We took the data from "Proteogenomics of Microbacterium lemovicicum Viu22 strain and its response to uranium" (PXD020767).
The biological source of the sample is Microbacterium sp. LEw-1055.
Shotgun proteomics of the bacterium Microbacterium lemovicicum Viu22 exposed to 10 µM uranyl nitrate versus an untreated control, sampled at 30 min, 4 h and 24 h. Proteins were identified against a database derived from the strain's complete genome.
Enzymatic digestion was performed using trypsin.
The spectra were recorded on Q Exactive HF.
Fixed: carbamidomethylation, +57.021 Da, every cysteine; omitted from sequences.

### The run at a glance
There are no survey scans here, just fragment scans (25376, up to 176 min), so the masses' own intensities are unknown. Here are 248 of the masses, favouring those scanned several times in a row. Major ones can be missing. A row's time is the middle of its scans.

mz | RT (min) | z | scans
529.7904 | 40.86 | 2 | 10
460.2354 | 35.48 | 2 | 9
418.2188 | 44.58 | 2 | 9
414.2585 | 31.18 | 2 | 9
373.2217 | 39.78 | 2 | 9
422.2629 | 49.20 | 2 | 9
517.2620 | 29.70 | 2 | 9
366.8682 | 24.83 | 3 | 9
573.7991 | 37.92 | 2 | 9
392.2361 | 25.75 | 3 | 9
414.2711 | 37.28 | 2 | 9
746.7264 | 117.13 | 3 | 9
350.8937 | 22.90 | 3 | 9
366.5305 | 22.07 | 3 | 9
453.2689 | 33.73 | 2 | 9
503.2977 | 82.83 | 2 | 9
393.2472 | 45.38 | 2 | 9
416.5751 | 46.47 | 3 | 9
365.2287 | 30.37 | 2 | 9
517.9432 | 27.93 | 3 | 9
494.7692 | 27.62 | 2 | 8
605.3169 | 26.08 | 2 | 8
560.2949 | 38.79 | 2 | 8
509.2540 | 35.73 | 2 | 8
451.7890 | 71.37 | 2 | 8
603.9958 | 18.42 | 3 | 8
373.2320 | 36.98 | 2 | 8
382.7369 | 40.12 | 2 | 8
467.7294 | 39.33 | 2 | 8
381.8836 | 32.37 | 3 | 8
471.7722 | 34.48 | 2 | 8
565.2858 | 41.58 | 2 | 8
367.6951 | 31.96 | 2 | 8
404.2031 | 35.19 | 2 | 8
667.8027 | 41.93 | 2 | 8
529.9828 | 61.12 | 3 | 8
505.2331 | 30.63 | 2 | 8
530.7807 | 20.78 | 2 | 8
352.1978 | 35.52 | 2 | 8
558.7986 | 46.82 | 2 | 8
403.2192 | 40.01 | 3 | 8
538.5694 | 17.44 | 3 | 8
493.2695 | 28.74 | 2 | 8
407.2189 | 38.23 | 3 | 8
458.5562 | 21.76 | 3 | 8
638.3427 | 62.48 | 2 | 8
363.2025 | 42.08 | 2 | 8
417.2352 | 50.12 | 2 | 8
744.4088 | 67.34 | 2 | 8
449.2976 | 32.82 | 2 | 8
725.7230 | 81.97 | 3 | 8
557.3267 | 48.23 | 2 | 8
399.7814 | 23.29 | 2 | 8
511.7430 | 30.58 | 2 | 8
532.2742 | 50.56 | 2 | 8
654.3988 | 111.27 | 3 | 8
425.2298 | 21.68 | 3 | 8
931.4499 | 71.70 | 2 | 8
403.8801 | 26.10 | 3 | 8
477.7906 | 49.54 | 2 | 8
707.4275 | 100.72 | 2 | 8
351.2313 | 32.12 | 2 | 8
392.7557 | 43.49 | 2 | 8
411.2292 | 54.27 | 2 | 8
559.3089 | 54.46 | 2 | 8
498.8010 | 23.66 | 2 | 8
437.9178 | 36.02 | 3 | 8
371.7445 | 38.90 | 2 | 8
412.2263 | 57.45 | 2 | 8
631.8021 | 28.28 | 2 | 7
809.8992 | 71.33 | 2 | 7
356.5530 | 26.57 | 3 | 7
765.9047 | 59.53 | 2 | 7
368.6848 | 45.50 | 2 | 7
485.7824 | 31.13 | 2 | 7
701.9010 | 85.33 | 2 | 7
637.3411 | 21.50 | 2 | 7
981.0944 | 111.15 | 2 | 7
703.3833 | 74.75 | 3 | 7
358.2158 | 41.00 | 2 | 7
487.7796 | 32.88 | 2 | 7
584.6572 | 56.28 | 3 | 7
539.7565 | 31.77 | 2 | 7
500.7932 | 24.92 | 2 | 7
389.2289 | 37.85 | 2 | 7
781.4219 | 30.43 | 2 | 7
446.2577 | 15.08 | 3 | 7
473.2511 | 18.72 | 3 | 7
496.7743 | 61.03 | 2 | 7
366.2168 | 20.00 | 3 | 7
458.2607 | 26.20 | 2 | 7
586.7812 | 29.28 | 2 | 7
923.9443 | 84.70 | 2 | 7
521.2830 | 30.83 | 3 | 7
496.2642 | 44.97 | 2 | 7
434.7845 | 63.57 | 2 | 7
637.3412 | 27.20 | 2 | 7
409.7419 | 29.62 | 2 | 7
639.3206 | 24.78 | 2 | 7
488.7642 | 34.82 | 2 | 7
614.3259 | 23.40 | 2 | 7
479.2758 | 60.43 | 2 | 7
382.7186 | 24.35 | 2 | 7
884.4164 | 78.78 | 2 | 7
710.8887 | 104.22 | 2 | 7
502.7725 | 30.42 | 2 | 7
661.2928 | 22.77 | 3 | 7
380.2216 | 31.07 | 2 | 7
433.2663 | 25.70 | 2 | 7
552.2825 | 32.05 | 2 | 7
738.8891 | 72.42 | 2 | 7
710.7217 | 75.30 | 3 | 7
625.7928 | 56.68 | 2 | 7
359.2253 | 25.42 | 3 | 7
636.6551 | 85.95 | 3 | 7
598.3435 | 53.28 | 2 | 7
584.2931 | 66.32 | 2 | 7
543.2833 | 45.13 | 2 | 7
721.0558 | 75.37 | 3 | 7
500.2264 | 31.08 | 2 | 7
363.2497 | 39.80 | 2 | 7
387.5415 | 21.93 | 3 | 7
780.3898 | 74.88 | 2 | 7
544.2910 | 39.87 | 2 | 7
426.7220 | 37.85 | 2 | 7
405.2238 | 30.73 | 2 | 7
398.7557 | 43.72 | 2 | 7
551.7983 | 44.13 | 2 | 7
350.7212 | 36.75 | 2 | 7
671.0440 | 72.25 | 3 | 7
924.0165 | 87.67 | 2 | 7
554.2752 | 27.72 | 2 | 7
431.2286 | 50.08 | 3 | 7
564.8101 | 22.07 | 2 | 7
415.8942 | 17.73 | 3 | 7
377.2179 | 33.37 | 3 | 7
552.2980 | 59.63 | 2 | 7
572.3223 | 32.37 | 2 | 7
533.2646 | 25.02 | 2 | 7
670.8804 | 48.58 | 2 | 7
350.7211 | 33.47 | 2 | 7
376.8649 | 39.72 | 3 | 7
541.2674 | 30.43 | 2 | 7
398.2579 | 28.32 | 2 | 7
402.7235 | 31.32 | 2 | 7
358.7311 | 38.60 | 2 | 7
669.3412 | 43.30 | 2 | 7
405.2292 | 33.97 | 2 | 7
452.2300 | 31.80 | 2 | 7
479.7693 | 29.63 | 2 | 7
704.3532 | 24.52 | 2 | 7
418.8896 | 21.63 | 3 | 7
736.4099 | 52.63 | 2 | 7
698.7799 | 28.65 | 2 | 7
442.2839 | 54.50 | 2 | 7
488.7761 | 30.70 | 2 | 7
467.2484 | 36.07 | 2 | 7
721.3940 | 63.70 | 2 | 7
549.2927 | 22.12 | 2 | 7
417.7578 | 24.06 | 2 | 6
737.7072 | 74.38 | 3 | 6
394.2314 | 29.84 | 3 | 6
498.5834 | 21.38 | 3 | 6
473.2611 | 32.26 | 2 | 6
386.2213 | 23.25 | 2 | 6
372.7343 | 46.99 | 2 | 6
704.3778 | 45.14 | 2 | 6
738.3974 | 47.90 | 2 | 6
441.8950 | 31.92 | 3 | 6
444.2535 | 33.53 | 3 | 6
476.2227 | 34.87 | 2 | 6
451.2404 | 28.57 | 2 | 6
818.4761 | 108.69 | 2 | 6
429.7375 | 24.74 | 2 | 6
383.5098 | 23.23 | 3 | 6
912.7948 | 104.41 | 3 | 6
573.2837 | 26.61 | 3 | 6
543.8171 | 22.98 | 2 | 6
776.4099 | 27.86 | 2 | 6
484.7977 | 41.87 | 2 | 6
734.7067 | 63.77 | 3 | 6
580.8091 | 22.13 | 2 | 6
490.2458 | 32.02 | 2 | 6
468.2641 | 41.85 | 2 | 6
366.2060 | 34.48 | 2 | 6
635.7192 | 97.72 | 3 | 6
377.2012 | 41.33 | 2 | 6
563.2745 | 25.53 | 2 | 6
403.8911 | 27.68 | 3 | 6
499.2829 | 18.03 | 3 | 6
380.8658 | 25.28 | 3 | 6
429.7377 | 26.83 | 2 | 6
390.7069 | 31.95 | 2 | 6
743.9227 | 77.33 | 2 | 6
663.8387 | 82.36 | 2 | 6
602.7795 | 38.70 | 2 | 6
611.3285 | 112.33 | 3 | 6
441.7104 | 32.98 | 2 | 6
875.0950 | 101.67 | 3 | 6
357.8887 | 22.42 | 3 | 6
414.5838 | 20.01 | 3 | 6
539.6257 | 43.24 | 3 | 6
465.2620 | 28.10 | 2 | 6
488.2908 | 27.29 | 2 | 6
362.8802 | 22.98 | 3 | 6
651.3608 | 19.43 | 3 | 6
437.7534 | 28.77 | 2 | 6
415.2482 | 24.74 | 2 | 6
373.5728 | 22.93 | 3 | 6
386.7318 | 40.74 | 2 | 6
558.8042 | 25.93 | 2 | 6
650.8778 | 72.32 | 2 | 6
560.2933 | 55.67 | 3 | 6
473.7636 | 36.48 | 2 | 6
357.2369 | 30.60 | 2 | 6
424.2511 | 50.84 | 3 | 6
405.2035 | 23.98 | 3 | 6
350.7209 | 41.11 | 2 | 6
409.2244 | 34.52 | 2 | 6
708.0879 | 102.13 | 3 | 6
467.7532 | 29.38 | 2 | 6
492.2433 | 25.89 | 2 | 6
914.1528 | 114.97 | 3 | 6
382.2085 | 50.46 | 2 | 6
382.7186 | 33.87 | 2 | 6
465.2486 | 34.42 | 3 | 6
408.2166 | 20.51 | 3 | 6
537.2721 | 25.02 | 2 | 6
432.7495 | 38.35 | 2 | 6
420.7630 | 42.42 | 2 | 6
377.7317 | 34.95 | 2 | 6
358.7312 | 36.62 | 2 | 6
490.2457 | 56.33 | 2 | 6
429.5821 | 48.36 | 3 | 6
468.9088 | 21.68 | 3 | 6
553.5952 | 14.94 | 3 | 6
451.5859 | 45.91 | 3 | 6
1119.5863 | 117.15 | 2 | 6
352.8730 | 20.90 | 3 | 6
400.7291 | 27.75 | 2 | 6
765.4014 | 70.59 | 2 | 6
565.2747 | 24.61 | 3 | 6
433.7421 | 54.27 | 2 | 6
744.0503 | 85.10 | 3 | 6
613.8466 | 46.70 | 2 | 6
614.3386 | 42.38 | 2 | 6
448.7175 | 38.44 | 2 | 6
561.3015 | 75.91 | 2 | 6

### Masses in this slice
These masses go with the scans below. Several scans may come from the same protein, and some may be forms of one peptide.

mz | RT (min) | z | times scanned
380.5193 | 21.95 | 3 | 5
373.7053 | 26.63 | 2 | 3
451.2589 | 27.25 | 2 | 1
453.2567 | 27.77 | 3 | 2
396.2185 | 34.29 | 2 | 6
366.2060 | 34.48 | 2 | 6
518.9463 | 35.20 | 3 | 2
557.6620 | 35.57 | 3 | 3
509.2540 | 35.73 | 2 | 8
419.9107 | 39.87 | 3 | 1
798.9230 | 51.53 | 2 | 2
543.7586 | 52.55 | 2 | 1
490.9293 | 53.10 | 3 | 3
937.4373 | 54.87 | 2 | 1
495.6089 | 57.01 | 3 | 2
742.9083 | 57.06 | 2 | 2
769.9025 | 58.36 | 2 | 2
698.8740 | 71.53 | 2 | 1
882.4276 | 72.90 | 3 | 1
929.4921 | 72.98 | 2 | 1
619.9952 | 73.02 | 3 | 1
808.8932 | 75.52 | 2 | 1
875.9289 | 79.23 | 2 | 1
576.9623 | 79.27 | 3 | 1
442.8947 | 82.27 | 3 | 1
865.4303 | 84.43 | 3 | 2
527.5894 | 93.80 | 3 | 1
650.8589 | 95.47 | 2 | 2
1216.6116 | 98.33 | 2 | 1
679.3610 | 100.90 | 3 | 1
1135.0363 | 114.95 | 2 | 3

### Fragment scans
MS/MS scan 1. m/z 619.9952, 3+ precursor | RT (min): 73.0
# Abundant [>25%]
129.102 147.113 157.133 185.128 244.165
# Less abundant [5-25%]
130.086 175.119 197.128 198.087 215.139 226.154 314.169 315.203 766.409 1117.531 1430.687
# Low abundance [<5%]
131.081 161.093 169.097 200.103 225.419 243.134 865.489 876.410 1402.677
Likeliest peptide: ALEIAQAARFDDELAPK - 90%
Labelled peaks:
* 157.133 = a2
* 244.165 = y2
* 185.128 = b2
* 147.113 = y1
* 129.102 = y1-18
* 226.154 = y2-18
* 215.139 = internal-LE-28
* 314.169 = b3
* 130.086 = y1-17
* 1430.687 = b13
* 315.203 = y3
* 243.134 = internal-LE
* 169.097 = internal-AP
* 200.103 = internal-AQ

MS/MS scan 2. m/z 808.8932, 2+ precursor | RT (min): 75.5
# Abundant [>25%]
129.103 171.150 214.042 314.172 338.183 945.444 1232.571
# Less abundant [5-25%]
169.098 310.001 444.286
Likeliest peptide: VVDASTVSYLEDYR - 90%
Labelled peaks:
* 338.183 = y2
* 171.150 = a2
* 314.172 = b3
* 1232.571 = y10
* 945.444 = y7

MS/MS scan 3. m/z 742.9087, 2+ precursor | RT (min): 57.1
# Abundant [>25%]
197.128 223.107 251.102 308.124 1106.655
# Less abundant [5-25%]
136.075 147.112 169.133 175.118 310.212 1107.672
Likeliest peptide: SYGAPVIVHAITEK - 90%
Labelled peaks:
* 308.124 = b3
* 223.107 = a2
* 251.102 = b2
* 197.128 = internal-PV
* 1106.655 = y10
* 169.133 = internal-PV-28
* 147.112 = y1
* 136.075 = imm. Y
* 310.212 = internal-PVI

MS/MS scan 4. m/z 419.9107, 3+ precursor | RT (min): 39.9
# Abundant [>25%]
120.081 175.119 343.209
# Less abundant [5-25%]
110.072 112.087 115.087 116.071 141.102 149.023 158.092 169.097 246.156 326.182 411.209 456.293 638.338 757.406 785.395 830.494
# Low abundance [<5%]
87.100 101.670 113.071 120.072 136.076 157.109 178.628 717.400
Likeliest peptide: RRDLGGFLPAR - 99%
Labelled peaks:
* 175.119 = y1
* 120.081 = imm. F
* 343.209 = y3
* 112.087 = imm. R-17
* 326.182 = y3-17
* 158.092 = y1-17
* 638.338 = b6-17
* 456.293 = y4
* 169.097 = internal-PA
* 411.209 = b3-17
* 141.102 = internal-PA-28
* 830.494 = y8
* 246.156 = y2
* 157.109 = b2^2+
* 717.400 = y7

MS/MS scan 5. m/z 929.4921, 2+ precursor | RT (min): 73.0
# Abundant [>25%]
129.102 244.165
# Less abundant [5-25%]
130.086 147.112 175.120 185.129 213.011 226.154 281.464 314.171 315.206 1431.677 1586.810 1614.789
Same neutral mass as scan 1, in a different charge state and at about the same time. The peaks in common include that scan's b2, b3, y1, y2 and y3.
Likeliest peptide: ALEIAQAARFDDELAPK - 90%
Labelled peaks:
* 244.165 = y2
* 129.102 = y1-18
* 1614.789 = b15
* 147.112 = y1
* 226.154 = y2-18
* 314.171 = b3
* 1586.810 = a15
* 185.129 = b2
* 315.206 = y3
* 130.086 = y1-17

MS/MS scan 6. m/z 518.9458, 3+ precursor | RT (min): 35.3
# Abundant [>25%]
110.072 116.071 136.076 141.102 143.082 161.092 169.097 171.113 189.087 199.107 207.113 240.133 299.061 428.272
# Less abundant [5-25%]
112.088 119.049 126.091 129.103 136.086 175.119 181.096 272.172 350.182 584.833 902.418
Likeliest peptide: STPTPAASVISDRPR - 90%
Labelled peaks:
* 161.092 = a2
* 428.272 = y3
* 189.087 = b2
* 175.119 = y1
* 272.172 = y2
* 112.088 = imm. R-17

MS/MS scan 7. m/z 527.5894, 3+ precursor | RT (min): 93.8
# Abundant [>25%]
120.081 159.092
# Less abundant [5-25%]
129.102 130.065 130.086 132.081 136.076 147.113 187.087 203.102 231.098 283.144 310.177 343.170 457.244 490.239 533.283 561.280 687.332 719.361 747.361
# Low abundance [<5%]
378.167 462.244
Likeliest peptide: ADRFAWFTEFYK - 99%
Labelled peaks:
* 120.081 = imm. F
* 159.092 = imm. W
* 129.102 = y1-18
* 147.113 = y1
* 310.177 = y2
* 136.076 = imm. Y
* 561.280 = b5
* 231.098 = internal-TE
* 533.283 = a5
* 719.361 = a6
* 457.244 = y3
* 490.239 = b4
* 130.086 = y1-17
* 747.361 = b6
* 687.332 = y5
* 203.102 = internal-TE-28
* 343.170 = b3
* 462.244 = a4
* 378.167 = internal-FTE

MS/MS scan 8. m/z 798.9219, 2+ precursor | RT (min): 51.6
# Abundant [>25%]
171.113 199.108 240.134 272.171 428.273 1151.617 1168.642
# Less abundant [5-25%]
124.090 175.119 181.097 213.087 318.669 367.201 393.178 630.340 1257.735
Relative to scan 6, this peptide measures about 42.01 Da heavier. Shared peaks include scan 6's y1, y2 and y3.
Likeliest peptide: [Acetyl]-STPTPAASVISDRPR - 90%
Labelled peaks:
* 428.273 = y3
* 199.108 = internal-TP
* 171.113 = internal-TP-28
* 272.171 = y2
* 1168.642 = y11
* 1151.617 = y11-17
* 240.134 = internal-PAA
* 213.087 = b2-18
* 175.119 = y1
* 181.097 = internal-TP-18

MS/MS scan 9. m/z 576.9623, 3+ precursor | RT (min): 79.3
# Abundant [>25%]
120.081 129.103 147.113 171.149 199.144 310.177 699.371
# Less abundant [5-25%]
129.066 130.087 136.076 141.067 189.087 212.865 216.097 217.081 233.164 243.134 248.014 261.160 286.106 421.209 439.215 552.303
Likeliest peptide: VVTDSQGTELFLEYK - 90%
Labelled peaks:
* 171.149 = a2
* 120.081 = imm. F
* 310.177 = y2
* 147.113 = y1
* 199.144 = b2
* 129.103 = y1-18
* 699.371 = y5
* 421.209 = y3-18
* 217.081 = internal-TD
* 243.134 = internal-EL
* 136.076 = imm. Y
* 233.164 = internal-LF-28
* 261.160 = internal-LF
* 552.303 = y4
* 130.087 = y1-17
* 439.215 = y3
* 216.097 = internal-SQ
* 189.087 = internal-TD-28

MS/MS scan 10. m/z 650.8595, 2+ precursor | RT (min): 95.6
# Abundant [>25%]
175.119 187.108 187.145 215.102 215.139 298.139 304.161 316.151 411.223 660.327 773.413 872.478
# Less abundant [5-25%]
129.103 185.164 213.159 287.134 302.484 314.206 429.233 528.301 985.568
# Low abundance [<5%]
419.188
Likeliest peptide: DVTLVLGALDER - 99%
Labelled peaks:
* 304.161 = y2
* 298.139 = b3-18
* 187.108 = a2
* 660.327 = y6
* 773.413 = y7
* 316.151 = b3
* 215.102 = b2
* 411.223 = b4-18
* 175.119 = y1
* 215.139 = internal-TL
* 872.478 = y8
* 187.145 = internal-TL-28
* 429.233 = b4
* 185.164 = internal-LV-28
* 213.159 = internal-LV
* 314.206 = internal-VTL
* 287.134 = y2-17
* 528.301 = b5
* 985.568 = y9
* 419.188 = y3

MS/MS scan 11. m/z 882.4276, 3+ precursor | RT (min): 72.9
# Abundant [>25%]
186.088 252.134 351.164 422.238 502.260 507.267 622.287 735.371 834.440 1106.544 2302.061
Likeliest peptide: EPAAVSGAANESGQAAQGGSAVLDQFGR - 60%
Labelled peaks:
* 351.164 = b4-18
* 1106.544 = y11
* 622.287 = y5
* 834.440 = y7
* 735.371 = y6
* 507.267 = y4

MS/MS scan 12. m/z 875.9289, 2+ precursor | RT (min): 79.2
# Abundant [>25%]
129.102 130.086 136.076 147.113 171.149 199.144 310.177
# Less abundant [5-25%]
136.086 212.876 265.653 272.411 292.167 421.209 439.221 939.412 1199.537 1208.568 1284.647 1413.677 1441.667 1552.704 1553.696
Likeliest peptide: VVTDSQGTELFLEYK, carrying a sodium ion in place of a proton (+21.982 Da) at an undetermined site - 40%
Labelled peaks:
* 171.149 = a2
* 310.177 = y2
* 147.113 = y1
* 136.076 = imm. Y
* 129.102 = y1-18
* 130.086 = y1-17
* 199.144 = b2
* 1441.667 = b13
* 1552.704 = y13
* 421.209 = y3-18
* 1413.677 = a13
* 939.412 = b9
* 439.221 = y3
* 1199.537 = b11
* 292.167 = y2-18

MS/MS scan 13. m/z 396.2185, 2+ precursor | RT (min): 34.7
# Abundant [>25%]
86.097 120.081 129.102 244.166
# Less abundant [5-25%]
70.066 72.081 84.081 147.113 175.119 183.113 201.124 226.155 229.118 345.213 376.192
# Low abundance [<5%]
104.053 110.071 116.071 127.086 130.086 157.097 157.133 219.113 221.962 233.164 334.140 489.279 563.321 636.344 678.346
Likeliest peptide: LDAFTPK - 99%
Labelled peaks:
* 86.097 = imm. L/I
* 244.166 = y2
* 120.081 = imm. F
* 129.102 = y1-18
* 70.066 = imm. P
* 201.124 = a2
* 147.113 = y1
* 84.081 = imm. K-17
* 229.118 = b2
* 226.155 = y2-18
* 345.213 = y3
* 334.140 = internal-DAF
* 130.086 = y1-17
* 678.346 = y6
* 563.321 = y5
* 219.113 = internal-AF

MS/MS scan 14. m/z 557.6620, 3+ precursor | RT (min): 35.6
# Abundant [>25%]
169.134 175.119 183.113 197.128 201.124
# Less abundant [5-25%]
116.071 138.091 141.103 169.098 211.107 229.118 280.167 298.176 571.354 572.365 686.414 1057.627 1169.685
Likeliest peptide: EVAPVTPLHRPTVVR - 90%
Labelled peaks:
* 201.124 = a2
* 169.134 = internal-PV-28
* 175.119 = y1
* 197.128 = internal-PV
* 229.118 = b2
* 571.354 = y5
* 298.176 = internal-PVT
* 280.167 = internal-PVT-18
* 211.107 = b2-18
* 141.103 = internal-AP-28
* 1057.627 = y9-17
* 686.414 = y12^2+
* 169.098 = internal-AP

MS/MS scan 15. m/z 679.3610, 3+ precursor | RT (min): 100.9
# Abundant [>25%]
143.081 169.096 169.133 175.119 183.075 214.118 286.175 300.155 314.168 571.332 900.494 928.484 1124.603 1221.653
Likeliest peptide: [Acetyl]-SALDTLTAPPVGGPTLAQER - 90%
Labelled peaks:
* 175.119 = y1
* 928.484 = y9
* 183.075 = b2-18
* 169.096 = internal-AP
* 214.118 = internal-VGG
* 314.168 = b3
* 300.155 = internal-ALD
* 1124.603 = y11
* 1221.653 = y12
* 286.175 = a3

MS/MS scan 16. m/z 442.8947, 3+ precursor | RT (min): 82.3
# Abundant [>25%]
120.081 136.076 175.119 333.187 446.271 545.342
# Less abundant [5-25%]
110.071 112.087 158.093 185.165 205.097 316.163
Likeliest peptide: FGADDYLVLSAR - 90%
Labelled peaks:
* 446.271 = y4
* 136.076 = imm. Y
* 333.187 = y3
* 175.119 = y1
* 545.342 = y5
* 120.081 = imm. F
* 158.093 = y1-17
* 316.163 = y3-17
* 205.097 = b2
* 112.087 = imm. R-17

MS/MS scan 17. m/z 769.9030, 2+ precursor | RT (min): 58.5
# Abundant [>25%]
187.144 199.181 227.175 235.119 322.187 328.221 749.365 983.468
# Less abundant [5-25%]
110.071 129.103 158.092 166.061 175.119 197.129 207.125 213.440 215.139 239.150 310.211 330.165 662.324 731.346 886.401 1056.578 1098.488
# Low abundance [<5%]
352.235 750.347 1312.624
Likeliest peptide: LLTIDPHSPNEFR - 99%
Labelled peaks:
* 983.468 = y8
* 227.175 = b2
* 235.119 = internal-PH
* 199.181 = a2
* 187.144 = internal-LT-28
* 749.365 = y6
* 322.187 = y2
* 328.221 = b3
* 310.211 = b3-18
* 330.165 = internal-TID
* 662.324 = y5
* 110.071 = imm. H
* 175.119 = y1
* 215.139 = internal-LT
* 1098.488 = y9
* 197.129 = internal-LT-18
* 731.346 = y6-18
* 207.125 = internal-PH-28
* 158.092 = y1-17
* 1312.624 = y11

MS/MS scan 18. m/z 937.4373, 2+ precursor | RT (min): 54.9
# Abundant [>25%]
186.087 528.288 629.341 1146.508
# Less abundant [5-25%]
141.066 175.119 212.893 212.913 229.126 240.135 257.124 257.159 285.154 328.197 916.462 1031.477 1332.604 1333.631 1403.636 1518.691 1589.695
Likeliest peptide: GGAVADASVDDTWTPQQR - 99%
Labelled peaks:
* 528.288 = y4
* 186.087 = b3
* 629.341 = y5
* 1146.508 = y9
* 1332.604 = y11
* 175.119 = y1
* 257.124 = internal-QQ
* 257.159 = a4
* 285.154 = b4
* 916.462 = y7
* 1589.695 = y14
* 1518.691 = y13
* 1403.636 = y12
* 1031.477 = y8
* 229.126 = internal-QQ-28

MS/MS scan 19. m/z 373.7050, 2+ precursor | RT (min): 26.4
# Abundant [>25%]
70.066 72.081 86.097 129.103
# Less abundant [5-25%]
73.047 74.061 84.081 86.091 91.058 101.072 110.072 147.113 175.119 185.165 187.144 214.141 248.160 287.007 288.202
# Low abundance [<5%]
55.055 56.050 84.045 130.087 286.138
Likeliest peptide: no peptide assigned

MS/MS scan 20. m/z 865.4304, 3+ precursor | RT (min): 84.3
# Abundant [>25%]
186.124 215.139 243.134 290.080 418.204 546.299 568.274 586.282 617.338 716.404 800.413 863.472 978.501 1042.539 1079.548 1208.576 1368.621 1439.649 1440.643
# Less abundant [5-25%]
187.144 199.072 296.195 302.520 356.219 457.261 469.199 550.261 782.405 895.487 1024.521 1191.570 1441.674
Likeliest peptide: EGDGKVTLIELACETDFVAKNER - 99%
Labelled peaks:
* 617.338 = y5
* 1079.548 = y9
* 1368.621 = y11
* 863.472 = y7
* 1042.539 = b10
* 978.501 = y8
* 186.124 = internal-GK
* 716.404 = y6
* 1440.643 = y12 iso1
* 546.299 = y4
* 215.139 = internal-TL
* 418.204 = y3
* 568.274 = b6-18
* 586.282 = b6
* 1439.649 = y12
* 243.134 = internal-IE
* 290.080 = internal-CE
* 800.413 = b8
* 782.405 = b8-18
* 469.199 = b5-18
* 1024.521 = b10-18
* 895.487 = b9-18
* 356.219 = internal-LIE
* 1191.570 = y10-17
* 187.144 = internal-TL-28

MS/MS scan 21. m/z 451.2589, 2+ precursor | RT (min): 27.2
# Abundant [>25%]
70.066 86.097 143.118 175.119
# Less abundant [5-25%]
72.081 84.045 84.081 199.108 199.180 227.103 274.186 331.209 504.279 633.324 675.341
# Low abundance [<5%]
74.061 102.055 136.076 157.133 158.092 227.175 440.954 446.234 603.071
Likeliest peptide: LLTQDGVR - 99%
Labelled peaks:
* 86.097 = imm. L/I
* 175.119 = y1
* 199.180 = a2
* 274.186 = y2
* 331.209 = y3
* 675.341 = y6
* 72.081 = imm. V
* 84.045 = imm. Q-17
* 158.092 = y1-17
* 227.175 = b2
* 446.234 = y4
* 74.061 = imm. T

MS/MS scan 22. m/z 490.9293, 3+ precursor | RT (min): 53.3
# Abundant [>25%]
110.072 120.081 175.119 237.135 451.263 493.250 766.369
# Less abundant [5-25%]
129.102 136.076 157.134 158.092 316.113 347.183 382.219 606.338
Likeliest peptide: HVQQLVAEDYLR - 99%
Labelled peaks:
* 110.072 = imm. H
* 175.119 = y1
* 766.369 = y6
* 493.250 = b4
* 237.135 = b2
* 451.263 = y3
* 136.076 = imm. Y
* 347.183 = b3-18
* 316.113 = internal-AED
* 606.338 = b5
* 158.092 = y1-17

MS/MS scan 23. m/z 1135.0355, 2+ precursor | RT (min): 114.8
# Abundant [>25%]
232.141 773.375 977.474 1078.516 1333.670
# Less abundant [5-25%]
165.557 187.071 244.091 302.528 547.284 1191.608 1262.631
Likeliest peptide: DAGYDVTDVAAITGFPESLDGR - 90%
Labelled peaks:
* 232.141 = y2
* 1333.670 = y13
* 773.375 = y7
* 1078.516 = y10
* 977.474 = y9
* 1262.631 = y12
* 547.284 = y5
* 244.091 = b3
* 1191.608 = y11
* 187.071 = b2

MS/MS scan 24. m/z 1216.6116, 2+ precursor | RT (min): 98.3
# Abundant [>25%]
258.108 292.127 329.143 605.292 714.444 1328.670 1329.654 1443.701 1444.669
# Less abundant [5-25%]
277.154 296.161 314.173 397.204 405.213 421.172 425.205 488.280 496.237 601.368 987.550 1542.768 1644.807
Likeliest peptide: LYQEALATVDPDESADLLAQAAK - 90%
Labelled peaks:
* 1328.670 = y13
* 292.127 = internal-YQ
* 258.108 = internal-QE
* 329.143 = internal-QEA
* 1443.701 = y14
* 605.292 = b5
* 714.444 = y7
* 488.280 = y5
* 421.172 = internal-YQE
* 1542.768 = y15
* 277.154 = b2
* 405.213 = b3
* 987.550 = y10
* 296.161 = internal-EAL-18
* 601.368 = y6
* 314.173 = internal-EAL

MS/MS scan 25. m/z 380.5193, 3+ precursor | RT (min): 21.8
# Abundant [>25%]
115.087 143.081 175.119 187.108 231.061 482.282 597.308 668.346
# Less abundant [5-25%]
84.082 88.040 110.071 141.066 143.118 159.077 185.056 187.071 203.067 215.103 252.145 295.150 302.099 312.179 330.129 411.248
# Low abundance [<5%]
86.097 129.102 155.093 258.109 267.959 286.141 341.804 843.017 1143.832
Likeliest peptide: AADDVADAVHR - 99%
Labelled peaks:
* 115.087 = a2
* 175.119 = y1
* 668.346 = y6
* 482.282 = y4
* 143.081 = b2
* 597.308 = y5
* 187.108 = internal-DV-28
* 231.061 = internal-DD
* 110.071 = imm. H
* 302.099 = internal-ADD
* 187.071 = internal-AD
* 312.179 = y2
* 203.067 = internal-DD-28
* 411.248 = y3
* 159.077 = internal-AD-28
* 295.150 = y2-17
* 88.040 = imm. D
* 215.103 = internal-DV
* 330.129 = internal-DDV
* 258.109 = b3
* 286.141 = internal-DVA

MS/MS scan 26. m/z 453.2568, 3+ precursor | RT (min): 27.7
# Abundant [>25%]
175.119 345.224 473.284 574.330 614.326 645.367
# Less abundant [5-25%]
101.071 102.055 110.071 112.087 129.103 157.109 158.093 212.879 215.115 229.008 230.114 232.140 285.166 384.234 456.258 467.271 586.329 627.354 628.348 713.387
Likeliest peptide: RQVTEVATQIGR - 99%
Labelled peaks:
* 614.326 = b5
* 574.330 = y5
* 175.119 = y1
* 345.224 = y3
* 645.367 = y6
* 473.284 = y4
* 586.329 = a5
* 230.114 = internal-TQ
* 627.354 = y6-18
* 102.055 = imm. E
* 713.387 = b6
* 384.234 = b3
* 101.071 = imm. Q
* 285.166 = b2
* 232.140 = y2
* 158.093 = y1-17
* 157.109 = y1-18
* 467.271 = b4-18
* 215.115 = y2-17
* 112.087 = imm. R-17
* 456.258 = y4-17

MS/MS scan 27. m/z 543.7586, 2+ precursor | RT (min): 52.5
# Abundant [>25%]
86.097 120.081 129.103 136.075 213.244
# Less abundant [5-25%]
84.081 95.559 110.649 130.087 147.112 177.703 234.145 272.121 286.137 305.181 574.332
Likeliest peptide: DGVEAFYASK - 90%
Labelled peaks:
* 136.075 = imm. Y
* 129.103 = y1-18
* 120.081 = imm. F
* 234.145 = y2
* 286.137 = internal-GVE
* 305.181 = y3
* 272.121 = b3
* 147.112 = y1
* 84.081 = imm. K-17
* 130.087 = y1-17

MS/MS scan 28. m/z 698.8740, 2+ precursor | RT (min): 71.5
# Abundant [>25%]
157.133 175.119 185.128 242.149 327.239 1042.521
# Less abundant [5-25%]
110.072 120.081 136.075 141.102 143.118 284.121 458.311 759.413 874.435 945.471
Likeliest peptide: LAGLPADADDAVLR - 99%
Labelled peaks:
* 242.149 = b3
* 1042.521 = y10
* 185.128 = b2
* 157.133 = a2
* 175.119 = y1
* 458.311 = y4
* 874.435 = y8
* 945.471 = y9
* 759.413 = y7

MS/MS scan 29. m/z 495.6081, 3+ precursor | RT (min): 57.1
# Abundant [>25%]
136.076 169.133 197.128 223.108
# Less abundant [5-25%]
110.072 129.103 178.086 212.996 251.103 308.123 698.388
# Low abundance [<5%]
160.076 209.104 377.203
Likeliest peptide: SYGAPVIVHAITEK - 90%
Labelled peaks:
* 223.108 = a2
* 136.076 = imm. Y
* 169.133 = internal-PV-28
* 197.128 = internal-PV
* 251.103 = b2
* 129.103 = y1-18
* 698.388 = y6
* 110.072 = imm. H
* 308.123 = b3
* 209.104 = internal-HA
* 377.203 = y3

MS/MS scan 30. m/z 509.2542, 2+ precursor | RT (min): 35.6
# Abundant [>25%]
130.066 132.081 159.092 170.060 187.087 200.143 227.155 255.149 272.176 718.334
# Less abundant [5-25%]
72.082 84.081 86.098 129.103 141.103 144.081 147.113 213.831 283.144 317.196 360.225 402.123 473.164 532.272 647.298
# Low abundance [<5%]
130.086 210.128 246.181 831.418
Likeliest peptide: WIADGDNVK - 99%
Labelled peaks:
* 272.176 = a2
* 159.092 = imm. W
* 718.334 = y7
* 532.272 = y5
* 360.225 = y3
* 147.113 = y1
* 86.098 = imm. L/I
* 84.081 = imm. K-17
* 129.103 = y1-18
* 72.082 = imm. V
* 402.123 = internal-DGDN
* 647.298 = y6
* 246.181 = y2
* 831.418 = y8
* 130.086 = y1-17

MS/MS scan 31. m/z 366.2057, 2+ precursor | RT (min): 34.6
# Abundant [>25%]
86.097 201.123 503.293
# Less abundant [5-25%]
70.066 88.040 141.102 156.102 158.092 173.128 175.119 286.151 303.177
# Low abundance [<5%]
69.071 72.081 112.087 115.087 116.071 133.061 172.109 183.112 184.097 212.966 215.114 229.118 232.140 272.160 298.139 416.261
Likeliest peptide: DISLAGR - 99%
Labelled peaks:
* 201.123 = a2
* 86.097 = imm. L/I
* 503.293 = y5
* 175.119 = y1
* 303.177 = y3
* 158.092 = y1-17
* 286.151 = y3-17
* 88.040 = a1
* 229.118 = b2
* 215.114 = y2-17
* 416.261 = y4
* 232.140 = y2
* 112.087 = imm. R-17
* 272.160 = internal-SLA
* 298.139 = b3-18

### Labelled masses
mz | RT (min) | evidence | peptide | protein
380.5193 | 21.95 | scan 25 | AADDVADAVHR | -
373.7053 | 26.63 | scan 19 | unknown | -
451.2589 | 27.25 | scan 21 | LLTQDGVR | -
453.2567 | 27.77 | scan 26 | RQVTEVATQIGR | -
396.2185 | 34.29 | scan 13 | LDAFTPK | Peptidase M13 (A0A147F9H0)
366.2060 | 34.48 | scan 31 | DISLAGR | Isocitrate dehydrogenase [NADP] (A0A147EVQ0)
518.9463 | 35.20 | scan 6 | STPTPAASVISDRPR | -
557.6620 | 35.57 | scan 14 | EVAPVTPLHRPTVVR | -
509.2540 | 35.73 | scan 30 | WIADGDNVK | -
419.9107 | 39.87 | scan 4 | RRDLGGFLPAR | -
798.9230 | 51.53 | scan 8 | [Acetyl]-STPTPAASVISDRPR | -
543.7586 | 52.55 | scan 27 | DGVEAFYASK | dTDP-glucose 4,6-dehydratase (A0A147EVQ8)
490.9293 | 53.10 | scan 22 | HVQQLVAEDYLR | a variant or close relative of Isocitrate dehydrogenase [NADP] (A0A147EVQ0)
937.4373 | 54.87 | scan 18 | GGAVADASVDDTWTPQQR | -
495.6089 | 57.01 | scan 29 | SYGAPVIVHAITEK | -
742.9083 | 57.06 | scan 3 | SYGAPVIVHAITEK | -
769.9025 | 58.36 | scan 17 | LLTIDPHSPNEFR | Peptidase M13 (A0A147F9H0)
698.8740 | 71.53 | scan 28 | LAGLPADADDAVLR | -
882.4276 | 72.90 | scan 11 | EPAAVSGAANESGQAAQGGSAVLDQFGR (uncertain) | -
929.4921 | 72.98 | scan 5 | ALEIAQAARFDDELAPK | -
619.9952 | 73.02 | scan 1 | ALEIAQAARFDDELAPK | -
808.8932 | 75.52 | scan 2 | VVDASTVSYLEDYR | -
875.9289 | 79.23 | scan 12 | VVTDSQGTELFLEYK + a sodium ion in place of a proton (+21.982 Da) (site open) (only a guess) | rpmF, if the peptide is right
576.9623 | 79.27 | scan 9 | VVTDSQGTELFLEYK | rpmF
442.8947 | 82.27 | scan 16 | FGADDYLVLSAR | -
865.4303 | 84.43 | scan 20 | EGDGKVTLIELACETDFVAKNER | -
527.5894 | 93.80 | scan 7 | ADRFAWFTEFYK | -
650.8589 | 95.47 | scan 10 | DVTLVLGALDER | upp
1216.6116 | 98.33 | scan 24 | LYQEALATVDPDESADLLAQAAK | -
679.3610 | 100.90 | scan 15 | [Acetyl]-SALDTLTAPPVGGPTLAQER | -
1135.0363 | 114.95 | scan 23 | DAGYDVTDVAAITGFPESLDGR | -

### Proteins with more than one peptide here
- Scans 13 and 17: 2 peptides of Peptidase M13 (RSA3_06135, A0A147F9H0, Microbacterium testaceum). These scans cover residues 385-391 and 612-624 of its 658 residues.
- Scans 22 and 31: 2 peptides of Isocitrate dehydrogenase [NADP] (NS220_11860, A0A147EVQ0, Microbacterium testaceum) or of its close relatives.